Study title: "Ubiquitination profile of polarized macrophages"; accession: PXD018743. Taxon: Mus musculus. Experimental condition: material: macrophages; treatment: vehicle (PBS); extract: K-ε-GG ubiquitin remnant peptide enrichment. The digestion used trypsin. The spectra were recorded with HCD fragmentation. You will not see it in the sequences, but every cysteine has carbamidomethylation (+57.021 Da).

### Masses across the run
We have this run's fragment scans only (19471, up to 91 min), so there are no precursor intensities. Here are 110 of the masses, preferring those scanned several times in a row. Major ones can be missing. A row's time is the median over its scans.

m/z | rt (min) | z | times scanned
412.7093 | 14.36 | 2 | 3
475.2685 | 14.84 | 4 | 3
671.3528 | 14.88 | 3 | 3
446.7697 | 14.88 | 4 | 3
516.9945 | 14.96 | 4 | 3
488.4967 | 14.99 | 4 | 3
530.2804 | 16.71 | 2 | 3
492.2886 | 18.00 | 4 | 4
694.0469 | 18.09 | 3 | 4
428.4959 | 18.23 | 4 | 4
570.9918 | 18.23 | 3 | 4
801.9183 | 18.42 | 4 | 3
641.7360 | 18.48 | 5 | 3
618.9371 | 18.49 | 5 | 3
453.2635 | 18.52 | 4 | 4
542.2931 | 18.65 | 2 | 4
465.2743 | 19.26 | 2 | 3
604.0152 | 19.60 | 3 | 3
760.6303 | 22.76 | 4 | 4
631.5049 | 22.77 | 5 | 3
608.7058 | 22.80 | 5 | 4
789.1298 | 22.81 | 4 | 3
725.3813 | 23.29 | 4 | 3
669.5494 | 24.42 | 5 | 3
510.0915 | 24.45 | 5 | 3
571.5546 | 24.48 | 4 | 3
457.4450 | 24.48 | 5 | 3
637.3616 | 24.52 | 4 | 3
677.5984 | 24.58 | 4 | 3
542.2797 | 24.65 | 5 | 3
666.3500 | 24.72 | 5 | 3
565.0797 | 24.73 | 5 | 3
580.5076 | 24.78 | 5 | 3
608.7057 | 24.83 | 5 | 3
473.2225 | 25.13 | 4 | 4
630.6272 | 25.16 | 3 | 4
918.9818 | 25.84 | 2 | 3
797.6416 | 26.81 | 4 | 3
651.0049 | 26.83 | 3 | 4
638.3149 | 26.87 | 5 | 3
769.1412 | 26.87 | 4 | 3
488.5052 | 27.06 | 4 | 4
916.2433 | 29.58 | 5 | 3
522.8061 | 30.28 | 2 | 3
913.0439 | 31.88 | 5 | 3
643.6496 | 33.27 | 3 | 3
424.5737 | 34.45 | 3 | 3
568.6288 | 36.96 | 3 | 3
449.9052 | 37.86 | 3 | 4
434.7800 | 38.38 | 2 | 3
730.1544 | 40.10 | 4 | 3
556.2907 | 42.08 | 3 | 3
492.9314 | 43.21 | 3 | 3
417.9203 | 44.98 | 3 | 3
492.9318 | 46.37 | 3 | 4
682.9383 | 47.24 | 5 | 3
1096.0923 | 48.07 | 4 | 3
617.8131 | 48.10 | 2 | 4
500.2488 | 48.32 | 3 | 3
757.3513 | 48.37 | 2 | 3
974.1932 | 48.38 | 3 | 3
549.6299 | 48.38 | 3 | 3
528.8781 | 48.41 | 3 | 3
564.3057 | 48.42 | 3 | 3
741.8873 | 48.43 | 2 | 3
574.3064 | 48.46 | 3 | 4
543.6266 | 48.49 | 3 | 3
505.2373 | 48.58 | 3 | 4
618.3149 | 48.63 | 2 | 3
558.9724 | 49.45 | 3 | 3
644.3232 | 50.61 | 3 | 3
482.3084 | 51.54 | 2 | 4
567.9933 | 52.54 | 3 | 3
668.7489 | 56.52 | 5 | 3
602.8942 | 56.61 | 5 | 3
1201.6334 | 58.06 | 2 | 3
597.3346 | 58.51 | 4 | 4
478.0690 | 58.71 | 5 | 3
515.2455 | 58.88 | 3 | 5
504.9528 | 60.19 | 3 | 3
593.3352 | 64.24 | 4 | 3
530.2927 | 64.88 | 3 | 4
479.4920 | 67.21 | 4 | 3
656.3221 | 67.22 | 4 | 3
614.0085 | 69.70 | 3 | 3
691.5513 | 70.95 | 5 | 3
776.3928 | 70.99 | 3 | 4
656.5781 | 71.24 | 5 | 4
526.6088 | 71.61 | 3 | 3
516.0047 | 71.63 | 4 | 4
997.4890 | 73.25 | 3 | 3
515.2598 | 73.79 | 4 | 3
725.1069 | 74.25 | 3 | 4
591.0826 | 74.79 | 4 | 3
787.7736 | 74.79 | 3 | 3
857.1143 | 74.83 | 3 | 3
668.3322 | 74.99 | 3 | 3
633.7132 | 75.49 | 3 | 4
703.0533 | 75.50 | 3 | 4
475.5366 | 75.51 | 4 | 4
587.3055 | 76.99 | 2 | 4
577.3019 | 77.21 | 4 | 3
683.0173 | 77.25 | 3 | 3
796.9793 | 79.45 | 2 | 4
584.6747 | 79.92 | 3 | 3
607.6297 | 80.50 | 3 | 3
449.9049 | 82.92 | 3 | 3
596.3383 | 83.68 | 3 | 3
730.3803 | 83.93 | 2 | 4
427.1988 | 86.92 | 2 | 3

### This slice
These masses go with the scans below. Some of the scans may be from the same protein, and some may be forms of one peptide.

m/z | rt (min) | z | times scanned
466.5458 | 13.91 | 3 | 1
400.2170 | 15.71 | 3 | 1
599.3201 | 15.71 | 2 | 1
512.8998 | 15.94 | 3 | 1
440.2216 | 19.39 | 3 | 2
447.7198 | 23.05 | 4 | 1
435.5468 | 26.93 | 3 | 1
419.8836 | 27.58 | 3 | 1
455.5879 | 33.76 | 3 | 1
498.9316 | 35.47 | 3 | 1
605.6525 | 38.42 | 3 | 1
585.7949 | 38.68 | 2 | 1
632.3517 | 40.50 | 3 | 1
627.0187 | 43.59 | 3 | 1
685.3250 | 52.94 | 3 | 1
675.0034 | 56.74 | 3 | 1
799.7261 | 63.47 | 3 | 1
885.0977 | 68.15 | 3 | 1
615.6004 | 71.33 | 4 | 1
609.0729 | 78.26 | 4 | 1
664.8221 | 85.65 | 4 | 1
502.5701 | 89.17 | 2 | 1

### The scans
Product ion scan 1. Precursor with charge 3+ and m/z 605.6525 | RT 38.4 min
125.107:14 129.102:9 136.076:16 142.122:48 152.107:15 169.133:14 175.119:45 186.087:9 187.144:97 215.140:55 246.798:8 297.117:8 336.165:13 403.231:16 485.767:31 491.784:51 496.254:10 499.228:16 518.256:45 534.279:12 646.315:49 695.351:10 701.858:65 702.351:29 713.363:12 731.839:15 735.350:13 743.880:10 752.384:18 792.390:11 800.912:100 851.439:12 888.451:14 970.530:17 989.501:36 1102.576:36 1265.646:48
Assignment: LTPTHYLTK(+114.04)QDVER (0.99)
Protein: Dolichyl-diphosphooligosaccharide--protein glycosyltransferase subunit 2 (Rpn2, Q9DBG6)
Peak identities: 136.076 is Y immonium, 175.119 is y1, 187.144 is a2, 215.140 is b2, 336.165 is int. PTH, 403.231 is y3, 499.228 is int. PTHY, 518.256 is y4, 646.315 is y5, 695.351 is b6-H2O, 701.858 is y10++, 713.363 is b6, 743.880 is y11-NH3++, 752.384 is y11++, 792.390 is y12-NH3++, 800.912 is y12++, 851.439 is y13++, 888.451 is y6, 989.501 is y7, 1102.576 is y8, 1265.646 is y9

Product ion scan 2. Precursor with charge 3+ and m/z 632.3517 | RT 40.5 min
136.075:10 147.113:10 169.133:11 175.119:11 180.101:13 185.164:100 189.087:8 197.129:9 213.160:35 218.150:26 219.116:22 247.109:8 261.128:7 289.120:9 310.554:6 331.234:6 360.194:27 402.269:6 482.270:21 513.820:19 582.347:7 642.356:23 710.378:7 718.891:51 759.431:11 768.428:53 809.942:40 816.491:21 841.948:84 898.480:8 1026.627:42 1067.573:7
Assignment: VIM(+15.99)VTGDHPITAK(+114.04)AIAK (0.99)
Protein: Sodium/potassium-transporting ATPase subunit alpha-1 (Atp1a1, Q8VDN2) (or a close relative)
Peak identities: 147.113 is y1, 185.164 is a2, 213.160 is b2, 218.150 is y2, 219.116 is int. M(+15.99)V-CO, 247.109 is int. M(+15.99)V, 261.128 is int. IM(+15.99), 331.234 is y3, 360.194 is b3, 402.269 is y4, 513.820 is y9++, 582.347 is y10++, 710.378 is y13-NH3++, 718.891 is y13++, 759.431 is y14-H2O++, 768.428 is y14++, 809.942 is y15-CH4SO++, 816.491 is y7, 841.948 is y15++, 898.480 is y16++, 1026.627 is y9

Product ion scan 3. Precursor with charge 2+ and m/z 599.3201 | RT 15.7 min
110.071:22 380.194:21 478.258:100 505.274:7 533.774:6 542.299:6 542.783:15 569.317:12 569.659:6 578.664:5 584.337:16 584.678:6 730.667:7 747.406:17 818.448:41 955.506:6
Assignment: LEHAK(+114.04)SAATR (0.99)
Protein: Dolichyl-diphosphooligosaccharide--protein glycosyltransferase subunit 2 (Rpn2, Q9DBG6)
Peak identities: 110.071 is H immonium, 380.194 is b3, 478.258 is y8++, 505.274 is y5, 533.774 is y9-H2O++, 542.783 is y9++, 747.406 is y6, 818.448 is y7, 955.506 is y8

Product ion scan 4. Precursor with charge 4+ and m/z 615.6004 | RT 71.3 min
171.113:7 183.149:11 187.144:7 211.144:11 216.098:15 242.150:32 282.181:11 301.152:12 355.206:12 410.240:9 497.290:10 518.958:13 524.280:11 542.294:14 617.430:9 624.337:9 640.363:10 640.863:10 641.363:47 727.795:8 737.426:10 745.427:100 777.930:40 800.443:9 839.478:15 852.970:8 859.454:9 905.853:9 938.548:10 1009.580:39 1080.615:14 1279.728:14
Assignment: LQVSNVLSQPLAQAAVK(+114.04)LEHAK as its M+1 isotope (0.99)
Protein: Dolichyl-diphosphooligosaccharide--protein glycosyltransferase subunit 2 (Rpn2, Q9DBG6)
Peak identities: 171.113 is int. AV, 183.149 is int. PL-CO, 211.144 is int. PL, 216.098 is int. SQ, 242.150 is b2, 282.181 is int. PLA, 301.152 is int. VSN, 355.206 is y3, 410.240 is b4-H2O, 497.290 is y13+++, 524.280 is b5-H2O, 542.294 is b5, 624.337 is b6-NH3, 640.363 is y11++, 640.863 is y11++ M+1, 641.363 is b6, 737.426 is b7-NH3, 745.427 is y13++, 800.443 is y14-H2O++, 839.478 is y6, 852.970 is y15++, 938.548 is y7, 1009.580 is y8, 1080.615 is y9, 1279.728 is y11

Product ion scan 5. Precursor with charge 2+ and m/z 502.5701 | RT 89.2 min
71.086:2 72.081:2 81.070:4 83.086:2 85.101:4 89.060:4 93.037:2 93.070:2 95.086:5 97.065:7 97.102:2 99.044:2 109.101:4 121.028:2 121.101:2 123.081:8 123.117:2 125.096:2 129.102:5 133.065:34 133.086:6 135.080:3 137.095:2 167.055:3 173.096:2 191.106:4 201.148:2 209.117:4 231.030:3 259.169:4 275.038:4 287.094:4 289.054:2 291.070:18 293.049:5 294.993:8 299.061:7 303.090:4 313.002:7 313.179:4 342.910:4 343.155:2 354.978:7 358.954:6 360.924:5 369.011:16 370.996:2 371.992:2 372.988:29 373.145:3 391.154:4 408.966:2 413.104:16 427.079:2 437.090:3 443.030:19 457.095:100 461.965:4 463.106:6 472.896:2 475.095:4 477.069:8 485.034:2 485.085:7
Assignment: not identified

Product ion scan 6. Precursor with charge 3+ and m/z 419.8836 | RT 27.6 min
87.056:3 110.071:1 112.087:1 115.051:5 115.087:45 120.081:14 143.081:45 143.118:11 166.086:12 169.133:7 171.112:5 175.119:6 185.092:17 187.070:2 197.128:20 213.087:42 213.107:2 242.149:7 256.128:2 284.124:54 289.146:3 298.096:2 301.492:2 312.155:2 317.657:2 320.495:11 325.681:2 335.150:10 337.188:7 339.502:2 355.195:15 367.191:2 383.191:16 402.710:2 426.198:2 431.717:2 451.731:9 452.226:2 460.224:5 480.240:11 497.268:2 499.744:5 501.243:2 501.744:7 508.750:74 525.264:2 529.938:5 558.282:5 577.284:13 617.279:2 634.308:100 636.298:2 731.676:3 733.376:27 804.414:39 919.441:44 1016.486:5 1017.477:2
Assignment: AAVPDAVGK(+114.04)CR (0.99)
Protein: Sodium/potassium-transporting ATPase subunit alpha-1 (Atp1a1, Q8VDN2) (or a close relative)
Peak identities: 112.087 is R-NH3 immonium, 115.087 is a2, 143.081 is b2, 143.118 is int. AV-CO, 169.133 is int. VP-CO, 171.112 is int. AV, 175.119 is y1, 185.092 is int. PD-CO, 187.070 is int. DA, 197.128 is int. VP, 213.087 is int. PD, 242.149 is b3, 284.124 is int. PDA, 289.146 is y3++, 312.155 is int. VPD, 317.657 is y4++, 335.150 is y2, 339.502 is y8+++, 367.191 is y5++, 383.191 is int. AVPD, 402.710 is y6++, 460.224 is y7++, 497.268 is a6, 499.744 is y8-H2O++, 508.750 is y8++, 525.264 is b6, 558.282 is y9++, 577.284 is y3, 617.279 is y4-NH3, 634.308 is y4, 733.376 is y5, 804.414 is y6, 919.441 is y7, 1016.486 is y8

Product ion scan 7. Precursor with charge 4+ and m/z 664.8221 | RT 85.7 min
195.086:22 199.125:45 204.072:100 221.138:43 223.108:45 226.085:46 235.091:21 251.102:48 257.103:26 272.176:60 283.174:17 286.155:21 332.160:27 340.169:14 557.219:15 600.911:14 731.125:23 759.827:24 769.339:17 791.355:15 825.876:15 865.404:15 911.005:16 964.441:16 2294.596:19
Assignment: no peptide assigned

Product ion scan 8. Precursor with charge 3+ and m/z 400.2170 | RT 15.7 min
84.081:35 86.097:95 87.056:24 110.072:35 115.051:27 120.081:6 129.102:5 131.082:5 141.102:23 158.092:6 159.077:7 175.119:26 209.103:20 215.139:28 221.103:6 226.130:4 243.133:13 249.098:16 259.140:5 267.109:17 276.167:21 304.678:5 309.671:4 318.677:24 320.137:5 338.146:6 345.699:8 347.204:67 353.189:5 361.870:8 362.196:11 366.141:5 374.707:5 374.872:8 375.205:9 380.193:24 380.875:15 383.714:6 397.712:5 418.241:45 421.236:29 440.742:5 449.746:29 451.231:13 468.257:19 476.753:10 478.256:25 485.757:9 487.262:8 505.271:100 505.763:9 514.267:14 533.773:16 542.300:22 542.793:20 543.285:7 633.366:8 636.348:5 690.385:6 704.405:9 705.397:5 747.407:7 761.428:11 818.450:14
Assignment: LEHAK(+114.04)SAATR as its M+1 isotope (0.99)
Protein: Dolichyl-diphosphooligosaccharide--protein glycosyltransferase subunit 2 (Rpn2, Q9DBG6)
Peak identities: 86.097 is L/I immonium, 110.072 is H immonium, 131.082 is int. SA-CO, 158.092 is y1-NH3, 159.077 is int. SA, 175.119 is y1, 209.103 is int. HA, 215.139 is a2, 243.133 is b2, 249.098 is int. EH-H2O, 259.140 is y2-NH3, 267.109 is int. EH, 276.167 is y2, 320.137 is int. EHA-H2O, 338.146 is int. EHA, 347.204 is y3, 380.193 is b3, 418.241 is y4, 451.231 is b4, 478.256 is y8++, 487.262 is y5-H2O, 505.271 is y5, 533.773 is y9-H2O++, 747.407 is y6, 818.450 is y7

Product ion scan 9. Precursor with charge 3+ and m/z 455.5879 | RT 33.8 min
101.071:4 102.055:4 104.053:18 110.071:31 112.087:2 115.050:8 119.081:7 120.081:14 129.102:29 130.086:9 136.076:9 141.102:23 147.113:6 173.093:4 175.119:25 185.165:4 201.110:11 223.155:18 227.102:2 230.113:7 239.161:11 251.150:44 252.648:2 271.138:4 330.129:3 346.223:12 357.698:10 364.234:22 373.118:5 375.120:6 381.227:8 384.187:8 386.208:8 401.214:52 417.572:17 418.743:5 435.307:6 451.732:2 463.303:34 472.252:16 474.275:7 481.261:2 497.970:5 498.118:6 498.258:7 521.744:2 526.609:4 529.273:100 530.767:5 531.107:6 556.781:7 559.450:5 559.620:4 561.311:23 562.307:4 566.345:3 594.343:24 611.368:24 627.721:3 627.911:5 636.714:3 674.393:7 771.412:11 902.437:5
Assignment: HLLVMK(+114.04)GAPER (0.99)
Protein: Sodium/potassium-transporting ATPase subunit alpha-1 (Atp1a1, Q8VDN2) (or a close relative)
Peak identities: 102.055 is E immonium, 104.053 is M immonium, 110.071 is H immonium, 112.087 is R-NH3 immonium, 175.119 is y1, 201.110 is y3++, 223.155 is a2, 227.102 is int. PE, 251.150 is b2, 346.223 is b3-H2O, 364.234 is b3, 384.187 is y3-NH3, 386.208 is y6++, 401.214 is y3, 418.743 is b6++, 435.307 is a4, 451.732 is y7++, 463.303 is b4, 472.252 is y4, 529.273 is y5, 566.345 is a5, 594.343 is b5, 771.412 is y6

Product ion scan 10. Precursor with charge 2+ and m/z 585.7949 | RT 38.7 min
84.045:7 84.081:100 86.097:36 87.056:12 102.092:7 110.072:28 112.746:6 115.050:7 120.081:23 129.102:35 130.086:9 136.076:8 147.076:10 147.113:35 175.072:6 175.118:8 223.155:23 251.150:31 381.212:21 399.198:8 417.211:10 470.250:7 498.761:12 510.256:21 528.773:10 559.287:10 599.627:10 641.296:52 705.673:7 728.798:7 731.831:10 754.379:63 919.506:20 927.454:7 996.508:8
Assignment: SSK(+114.04)IMESFK (0.99)
Protein: Sodium/potassium-transporting ATPase subunit alpha-1 (Atp1a1, Q8VDN2) (or a close relative)
Peak identities: 84.045 is E-H2O immonium, 84.081 is K-NH3 immonium, 86.097 is L/I immonium, 120.081 is F immonium, 129.102 is y1-H2O, 130.086 is y1-NH3, 147.076 is a2, 147.113 is y1, 175.072 is b2, 381.212 is y3, 399.198 is b3-H2O, 417.211 is b3, 498.761 is y7++, 510.256 is y4, 641.296 is y5, 754.379 is y6, 996.508 is y7

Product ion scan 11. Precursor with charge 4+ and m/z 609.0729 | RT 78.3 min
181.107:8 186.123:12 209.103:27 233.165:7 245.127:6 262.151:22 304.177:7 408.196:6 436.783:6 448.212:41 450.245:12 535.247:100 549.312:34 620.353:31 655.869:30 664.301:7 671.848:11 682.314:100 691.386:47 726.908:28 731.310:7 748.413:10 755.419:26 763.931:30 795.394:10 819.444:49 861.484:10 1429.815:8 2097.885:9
Assignment: no confident match

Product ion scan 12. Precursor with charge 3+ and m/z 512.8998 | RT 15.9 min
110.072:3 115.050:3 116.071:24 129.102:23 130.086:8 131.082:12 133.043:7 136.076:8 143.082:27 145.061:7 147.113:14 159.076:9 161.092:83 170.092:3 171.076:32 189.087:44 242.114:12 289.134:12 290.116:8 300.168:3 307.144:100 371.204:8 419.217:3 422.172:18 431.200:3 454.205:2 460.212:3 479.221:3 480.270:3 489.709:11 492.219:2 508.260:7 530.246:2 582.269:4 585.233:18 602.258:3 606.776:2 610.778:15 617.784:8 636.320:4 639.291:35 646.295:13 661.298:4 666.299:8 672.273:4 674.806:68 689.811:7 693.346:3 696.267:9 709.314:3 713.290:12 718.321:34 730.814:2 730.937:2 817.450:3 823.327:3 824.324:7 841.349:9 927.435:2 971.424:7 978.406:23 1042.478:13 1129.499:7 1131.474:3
Assignment: TSAGK(+114.04)HQQYDCK (0.99)
Protein: Active breakpoint cluster region-related protein (Abr, Q5SSL4)
Peak identities: 110.072 is H immonium, 129.102 is y1-H2O, 130.086 is y1-NH3, 131.082 is int. SA-CO, 133.043 is C(cam) immonium, 136.076 is Y immonium, 147.113 is y1, 159.076 is int. SA, 161.092 is a2, 171.076 is b2-H2O, 189.087 is b2, 242.114 is b3-H2O, 289.134 is y2-H2O, 290.116 is y2-NH3, 300.168 is int. GK(+114.04), 307.144 is y2, 371.204 is int. AGK(+114.04), 422.172 is y3, 479.221 is y11+++, 489.709 is y7++, 508.260 is int. K(+114.04)HQ, 585.233 is y4, 602.258 is y8-NH3++, 606.776 is b10-H2O++, 610.778 is y8++, 636.320 is int. K(+114.04)HQQ, 639.291 is y9++, 666.299 is y10-NH3++, 674.806 is y10++, 696.267 is y5-NH3, 709.314 is y11-H2O++, 713.290 is y5, 718.321 is y11++, 824.324 is y6-NH3, 841.349 is y6, 978.406 is y7

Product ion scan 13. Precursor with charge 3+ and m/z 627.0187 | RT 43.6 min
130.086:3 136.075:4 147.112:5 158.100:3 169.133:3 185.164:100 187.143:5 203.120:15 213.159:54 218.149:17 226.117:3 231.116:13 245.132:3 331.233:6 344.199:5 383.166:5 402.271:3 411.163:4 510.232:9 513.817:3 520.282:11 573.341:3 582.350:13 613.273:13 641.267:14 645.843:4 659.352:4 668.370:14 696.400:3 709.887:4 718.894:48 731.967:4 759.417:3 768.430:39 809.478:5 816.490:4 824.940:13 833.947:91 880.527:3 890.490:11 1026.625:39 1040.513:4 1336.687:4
Compared with scan 2, this peptide measures about 16.00 Da lighter. The peaks in common include scan 2's y3, y4, y7, y9, y9++, y10++, y13++ and y14++. Shifted by that mass, divided by the ion's charge: that scan's b3 to 344.199, y15++ to 833.947, y16++ to 890.490.
Assignment: VIMVTGDHPITAK(+114.04)AIAK (0.99)
Protein: Sodium/potassium-transporting ATPase subunit alpha-1 (Atp1a1, Q8VDN2) (or a close relative)
Peak identities: 130.086 is y1-NH3, 147.112 is y1, 185.164 is a2, 203.120 is int. MV-CO, 213.159 is b2, 218.149 is y2, 231.116 is int. MV, 245.132 is int. IM, 331.233 is y3, 344.199 is b3, 402.271 is y4, 411.163 is int. TGDH, 513.817 is y9++, 573.341 is y10-H2O++, 582.350 is y10++, 668.370 is y12++, 696.400 is int. PITAK(+114.04)A, 709.887 is y13-H2O++, 718.894 is y13++, 759.417 is y14-H2O++, 768.430 is y14++, 816.490 is y7, 824.940 is y15-H2O++, 833.947 is y15++, 890.490 is y16++, 1026.625 is y9

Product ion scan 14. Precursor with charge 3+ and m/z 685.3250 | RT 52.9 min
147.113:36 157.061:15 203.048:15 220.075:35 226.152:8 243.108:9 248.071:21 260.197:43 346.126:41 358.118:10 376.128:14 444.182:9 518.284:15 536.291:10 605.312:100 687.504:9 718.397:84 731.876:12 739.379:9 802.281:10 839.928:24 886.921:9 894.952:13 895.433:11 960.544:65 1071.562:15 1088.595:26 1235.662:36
Assignment: CSQSNNQFQK(+114.04)ISEELK (0.99)
Protein: Active breakpoint cluster region-related protein (Abr, Q5SSL4)
Peak identities: 147.113 is y1, 220.075 is a2, 243.108 is int. NQ, 248.071 is b2, 260.197 is y2, 346.126 is int. SEE, 358.118 is b3-H2O, 376.128 is b3, 444.182 is int. QSNN, 518.284 is y4, 536.291 is y8-NH3++, 605.312 is y5, 718.397 is y6, 739.379 is y11++, 802.281 is b7-NH3, 839.928 is y13++, 894.952 is y14-H2O++, 895.433 is y14-NH3++, 960.544 is y7, 1071.562 is y8-NH3, 1088.595 is y8, 1235.662 is y9

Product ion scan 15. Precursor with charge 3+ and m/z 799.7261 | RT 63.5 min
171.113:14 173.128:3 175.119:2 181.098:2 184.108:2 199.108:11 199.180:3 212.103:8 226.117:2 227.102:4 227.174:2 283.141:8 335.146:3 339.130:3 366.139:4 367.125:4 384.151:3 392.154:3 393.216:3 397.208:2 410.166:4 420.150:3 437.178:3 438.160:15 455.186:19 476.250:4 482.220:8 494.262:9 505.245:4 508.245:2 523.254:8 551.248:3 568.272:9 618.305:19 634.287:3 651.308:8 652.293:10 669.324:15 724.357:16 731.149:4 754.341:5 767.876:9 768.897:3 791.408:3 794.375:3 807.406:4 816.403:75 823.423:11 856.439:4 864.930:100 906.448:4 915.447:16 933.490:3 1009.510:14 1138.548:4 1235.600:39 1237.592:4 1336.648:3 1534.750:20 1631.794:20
Assignment: DGPNALTPPPTTPEWVK(+114.04)FCR (0.99)
Protein: Sodium/potassium-transporting ATPase subunit alpha-1 (Atp1a1, Q8VDN2) (or a close relative)
Peak identities: 171.113 is int. TP-CO, 175.119 is y1, 181.098 is int. TP-H2O, 184.108 is int. PN-CO, 199.108 is int. TP, 212.103 is int. PN, 227.102 is int. PE, 283.141 is int. PNA, 335.146 is y2, 366.139 is b4-H2O, 367.125 is b4-NH3, 384.151 is b4, 393.216 is int. TPPP, 397.208 is int. PPTT, 437.178 is b5-H2O, 438.160 is b5-NH3, 455.186 is b5, 482.220 is y3, 494.262 is int. PPPTT, 551.248 is b6-NH3, 568.272 is b6, 618.305 is y8++, 651.308 is b7-H2O, 652.293 is b7-NH3, 669.324 is b7, 724.357 is y4, 767.876 is y11++, 807.406 is y12-H2O++, 816.403 is y12++, 823.423 is y5, 864.930 is y13++, 906.448 is y14-H2O++, 915.447 is y14++, 1009.510 is y6, 1138.548 is y7, 1235.600 is y8, 1336.648 is y9, 1534.750 is y11, 1631.794 is y12

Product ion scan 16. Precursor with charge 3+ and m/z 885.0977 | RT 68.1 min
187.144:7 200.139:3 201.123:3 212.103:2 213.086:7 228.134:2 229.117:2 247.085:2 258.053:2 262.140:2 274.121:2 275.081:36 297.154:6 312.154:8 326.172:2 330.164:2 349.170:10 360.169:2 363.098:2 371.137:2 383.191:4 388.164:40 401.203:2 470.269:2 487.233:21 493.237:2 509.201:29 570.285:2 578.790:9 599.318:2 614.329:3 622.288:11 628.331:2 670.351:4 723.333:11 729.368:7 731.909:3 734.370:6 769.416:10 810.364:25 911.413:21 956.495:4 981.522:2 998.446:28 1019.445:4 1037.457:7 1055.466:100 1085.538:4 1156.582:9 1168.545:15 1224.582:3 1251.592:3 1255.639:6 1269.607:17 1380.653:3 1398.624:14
Assignment: NCLVK(+114.04)NLEAVETLGSTSTICSDK (0.99)
Protein: Sodium/potassium-transporting ATPase subunit alpha-1 (Atp1a1, Q8VDN2) (or a close relative)
Peak identities: 200.139 is int. NL-CO, 201.123 is int. VE-CO, 228.134 is int. NL, 229.117 is int. VE, 247.085 is a2, 258.053 is b2-NH3, 262.140 is y2, 274.121 is int. CL, 275.081 is b2, 312.154 is int. VET-H2O, 330.164 is int. VET, 349.170 is y3, 360.169 is a3, 363.098 is int. CSD, 371.137 is b3-NH3, 388.164 is b3, 401.203 is int. AVET, 470.269 is int. K(+114.04)NL, 487.233 is b4, 509.201 is y4, 570.285 is b9-NH3++, 578.790 is b9++, 622.288 is y5, 628.331 is b10++, 723.333 is y6, 729.368 is b5, 734.370 is b12-H2O++, 810.364 is y7, 911.413 is y8, 956.495 is b7, 998.446 is y9, 1037.457 is y10-H2O, 1055.466 is y10, 1085.538 is b8, 1156.582 is b9, 1168.545 is y11, 1251.592 is y12-H2O, 1255.639 is b10, 1269.607 is y12, 1398.624 is y13

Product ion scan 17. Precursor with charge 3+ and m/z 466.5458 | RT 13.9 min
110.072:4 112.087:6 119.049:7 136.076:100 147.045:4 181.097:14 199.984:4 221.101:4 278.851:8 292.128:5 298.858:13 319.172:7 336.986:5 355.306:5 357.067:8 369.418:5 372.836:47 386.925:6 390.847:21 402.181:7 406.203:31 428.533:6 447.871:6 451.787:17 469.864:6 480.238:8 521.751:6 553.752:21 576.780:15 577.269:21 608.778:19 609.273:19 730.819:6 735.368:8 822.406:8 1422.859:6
Assignment: YQM(+15.99)HSSK(+114.04)SSGR (0.99)
Protein: Dual specificity protein kinase CLK1 (Clk1, P22518)
Peak identities: 110.072 is H immonium, 112.087 is R-NH3 immonium, 136.076 is Y immonium, 292.128 is b2, 319.172 is y3, 406.203 is y4, 480.238 is y8++, 521.751 is y9-CH4SO++, 553.752 is y9++, 608.778 is y10-H2O++, 609.273 is y10-NH3++, 735.368 is y6, 822.406 is y7

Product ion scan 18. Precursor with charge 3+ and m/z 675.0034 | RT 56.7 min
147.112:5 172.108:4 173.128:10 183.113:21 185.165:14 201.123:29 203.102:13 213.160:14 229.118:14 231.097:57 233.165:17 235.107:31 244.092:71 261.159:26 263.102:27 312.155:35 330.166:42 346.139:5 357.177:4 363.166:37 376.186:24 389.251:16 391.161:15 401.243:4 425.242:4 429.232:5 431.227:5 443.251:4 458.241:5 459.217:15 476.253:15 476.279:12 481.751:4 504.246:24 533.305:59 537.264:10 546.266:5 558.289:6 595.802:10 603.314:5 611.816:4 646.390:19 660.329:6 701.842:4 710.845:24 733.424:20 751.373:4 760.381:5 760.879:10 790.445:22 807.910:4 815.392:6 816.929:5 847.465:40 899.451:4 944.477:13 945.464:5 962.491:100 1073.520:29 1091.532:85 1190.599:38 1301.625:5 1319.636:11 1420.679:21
Assignment: no reliable match

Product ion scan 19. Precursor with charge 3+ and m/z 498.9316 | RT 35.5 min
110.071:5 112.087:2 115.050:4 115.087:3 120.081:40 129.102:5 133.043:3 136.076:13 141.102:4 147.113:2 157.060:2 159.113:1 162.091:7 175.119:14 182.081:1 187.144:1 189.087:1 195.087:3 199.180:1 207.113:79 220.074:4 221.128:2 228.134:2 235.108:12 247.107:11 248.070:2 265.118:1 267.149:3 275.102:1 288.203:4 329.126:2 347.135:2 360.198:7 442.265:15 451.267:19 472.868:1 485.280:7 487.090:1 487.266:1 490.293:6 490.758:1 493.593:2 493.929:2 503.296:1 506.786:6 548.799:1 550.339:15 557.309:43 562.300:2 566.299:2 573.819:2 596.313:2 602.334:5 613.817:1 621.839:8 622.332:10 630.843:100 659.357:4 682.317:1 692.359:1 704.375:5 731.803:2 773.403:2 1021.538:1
Assignment: SFFTEK(+114.04)RPVNR (0.99)
Protein: Transmembrane emp24 domain-containing protein 3 (Tmed3, Q78IS1)
Peak identities: 112.087 is R-NH3 immonium, 120.081 is F immonium, 175.119 is y1, 207.113 is a2, 235.108 is b2, 442.265 is y6++, 485.280 is y4, 506.786 is y7++, 548.799 is y8-NH3++, 557.309 is y8++, 621.839 is y9-H2O++, 622.332 is y9-NH3++, 630.843 is y9++, 704.375 is y10++

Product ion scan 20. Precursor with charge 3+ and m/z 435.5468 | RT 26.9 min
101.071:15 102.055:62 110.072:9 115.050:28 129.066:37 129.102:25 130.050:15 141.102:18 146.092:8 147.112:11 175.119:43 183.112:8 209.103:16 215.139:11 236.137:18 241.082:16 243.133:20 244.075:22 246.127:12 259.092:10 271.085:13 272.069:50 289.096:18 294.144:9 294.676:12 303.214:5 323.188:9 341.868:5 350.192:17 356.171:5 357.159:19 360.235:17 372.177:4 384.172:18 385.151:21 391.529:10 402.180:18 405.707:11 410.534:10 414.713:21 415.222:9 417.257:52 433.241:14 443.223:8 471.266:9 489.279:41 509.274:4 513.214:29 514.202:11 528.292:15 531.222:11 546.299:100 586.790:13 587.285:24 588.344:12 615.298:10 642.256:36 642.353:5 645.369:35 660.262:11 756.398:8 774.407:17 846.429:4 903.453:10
Assignment: QCIEEVEK(+114.04)R (0.99)
Protein: Active breakpoint cluster region-related protein (Abr, Q5SSL4)
Peak identities: 101.071 is a1, 102.055 is E immonium, 175.119 is y1, 215.139 is int. IE-CO, 241.082 is int. EE-H2O, 243.133 is int. IE, 259.092 is int. EE, 271.085 is b2-H2O, 272.069 is b2-NH3, 289.096 is b2, 323.188 is y4++, 372.177 is int. IEE, 384.172 is b3-H2O, 385.151 is b3-NH3, 402.180 is b3, 417.257 is y2, 443.223 is y6-H2O++, 513.214 is b4-H2O, 514.202 is b4-NH3, 528.292 is y3-H2O, 531.222 is b4, 546.299 is y3, 642.256 is b5-H2O, 645.369 is y4, 660.262 is b5, 756.398 is y5-H2O, 774.407 is y5, 903.453 is y6

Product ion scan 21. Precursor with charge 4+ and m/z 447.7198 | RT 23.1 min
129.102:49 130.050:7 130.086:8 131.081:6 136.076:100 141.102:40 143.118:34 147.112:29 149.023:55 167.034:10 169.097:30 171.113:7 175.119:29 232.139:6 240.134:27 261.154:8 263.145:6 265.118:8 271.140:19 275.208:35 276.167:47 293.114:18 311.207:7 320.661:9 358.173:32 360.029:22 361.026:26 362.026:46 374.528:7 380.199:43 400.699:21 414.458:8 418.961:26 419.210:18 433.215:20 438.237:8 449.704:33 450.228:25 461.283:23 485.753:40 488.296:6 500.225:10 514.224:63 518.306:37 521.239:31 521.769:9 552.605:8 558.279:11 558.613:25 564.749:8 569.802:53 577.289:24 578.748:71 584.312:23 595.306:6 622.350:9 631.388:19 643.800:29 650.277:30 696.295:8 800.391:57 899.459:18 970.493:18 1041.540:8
Assignment: DK(+114.04)YEPAAVSEHGDKK (0.99)
Protein: Sodium/potassium-transporting ATPase subunit alpha-1 (Atp1a1, Q8VDN2)
Peak identities: 129.102 is y1-H2O, 130.086 is y1-NH3, 136.076 is Y immonium, 147.112 is y1, 240.134 is int. PAA, 275.208 is y2, 358.173 is b2, 380.199 is y11+++, 400.699 is y7++, 418.961 is y14++++, 419.210 is y14++++ M+1, 450.228 is y8++, 485.753 is y9++, 521.239 is b3, 558.279 is y14+++, 569.802 is y11++, 584.312 is y5, 650.277 is b4, 800.391 is y7, 899.459 is y8, 970.493 is y9, 1041.540 is y10

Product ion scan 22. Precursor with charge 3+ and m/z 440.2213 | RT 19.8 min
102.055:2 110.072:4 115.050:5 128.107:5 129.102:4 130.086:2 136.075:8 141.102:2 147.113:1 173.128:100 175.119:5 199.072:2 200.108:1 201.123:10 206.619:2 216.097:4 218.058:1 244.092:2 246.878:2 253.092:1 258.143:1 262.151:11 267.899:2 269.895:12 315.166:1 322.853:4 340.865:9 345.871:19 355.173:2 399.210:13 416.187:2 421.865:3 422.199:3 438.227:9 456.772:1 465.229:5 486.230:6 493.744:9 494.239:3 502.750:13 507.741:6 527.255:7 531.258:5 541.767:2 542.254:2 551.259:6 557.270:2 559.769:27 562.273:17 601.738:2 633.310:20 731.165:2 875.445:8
Assignment: SINEK(+114.04)AYHSR (0.99)
Protein: Dual specificity protein kinase CLK1 (Clk1, P22518)
Peak identities: 102.055 is E immonium, 110.072 is H immonium, 136.075 is Y immonium, 173.128 is a2, 175.119 is y1, 200.108 is y3++, 201.123 is b2, 216.097 is int. NE-CO, 244.092 is int. NE, 262.151 is y2, 315.166 is b3, 399.210 is y3, 438.227 is y6++, 486.230 is int. NEK(+114.04), 493.744 is y7-H2O++, 494.239 is y7-NH3++, 502.750 is y7++, 551.259 is y8-NH3++, 557.270 is int. NEK(+114.04)A, 559.769 is y8++, 562.273 is y4, 633.310 is y5, 875.445 is y6

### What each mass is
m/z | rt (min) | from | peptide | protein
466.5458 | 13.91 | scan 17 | YQM(+15.99)HSSK(+114.04)SSGR | Clk1
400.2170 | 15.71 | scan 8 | LEHAK(+114.04)SAATR as its M+1 isotope | Rpn2
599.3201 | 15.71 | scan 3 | LEHAK(+114.04)SAATR | Rpn2
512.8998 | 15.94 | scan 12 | TSAGK(+114.04)HQQYDCK | Abr
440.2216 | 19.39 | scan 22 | SINEK(+114.04)AYHSR | Clk1
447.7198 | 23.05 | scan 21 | DK(+114.04)YEPAAVSEHGDKK | Atp1a1
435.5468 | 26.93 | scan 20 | QCIEEVEK(+114.04)R | Abr
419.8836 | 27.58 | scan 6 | AAVPDAVGK(+114.04)CR | Atp1a1 (or a close relative)
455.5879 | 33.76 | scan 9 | HLLVMK(+114.04)GAPER | Atp1a1 (or a close relative)
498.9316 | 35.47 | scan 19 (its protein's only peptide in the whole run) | SFFTEK(+114.04)RPVNR | Tmed3 (rests on one peptide)
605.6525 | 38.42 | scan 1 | LTPTHYLTK(+114.04)QDVER | Rpn2
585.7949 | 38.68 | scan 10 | SSK(+114.04)IMESFK | Atp1a1 (or a close relative)
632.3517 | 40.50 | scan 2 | VIM(+15.99)VTGDHPITAK(+114.04)AIAK | Atp1a1 (or a close relative)
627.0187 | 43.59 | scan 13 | VIMVTGDHPITAK(+114.04)AIAK | Atp1a1 (or a close relative)
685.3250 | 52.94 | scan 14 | CSQSNNQFQK(+114.04)ISEELK | Abr
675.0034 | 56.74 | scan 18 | no label | -
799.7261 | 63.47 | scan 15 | DGPNALTPPPTTPEWVK(+114.04)FCR | Atp1a1 (or a close relative)
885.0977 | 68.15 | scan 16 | NCLVK(+114.04)NLEAVETLGSTSTICSDK | Atp1a1 (or a close relative)
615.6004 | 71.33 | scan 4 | LQVSNVLSQPLAQAAVK(+114.04)LEHAK as its M+1 isotope | Rpn2
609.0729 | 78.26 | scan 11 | no label | -
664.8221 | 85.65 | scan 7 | no label | -
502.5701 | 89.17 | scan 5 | no label | -

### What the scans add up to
- Scans 1, 3, 4 and 8: 3 peptides of Dolichyl-diphosphooligosaccharide--protein glycosyltransferase subunit 2 (Rpn2, Q9DBG6). These scans cover residues 23-36 and 290-316 of its 631 residues.
- Scans 2, 6, 9, 10, 13, 15, 16 and 21: 7 peptides of Sodium/potassium-transporting ATPase subunit alpha-1 (Atp1a1, Q8VDN2). These scans cover residues 8-22, 75-94, 154-162, 355-377, 503-513, 597-607 and 613-629 of its 1023 residues. 6 of the peptides could also come from a close relative.
- Scans 12, 14 and 20: 3 peptides of Active breakpoint cluster region-related protein (Abr, Q5SSL4). These scans cover residues 201-216, 336-347 and 666-674 of its 859 residues.
- Scans 17 and 22: 2 peptides of Dual specificity protein kinase CLK1 (Clk1, P22518). These scans cover residues 61-70 and 96-106 of its 483 residues.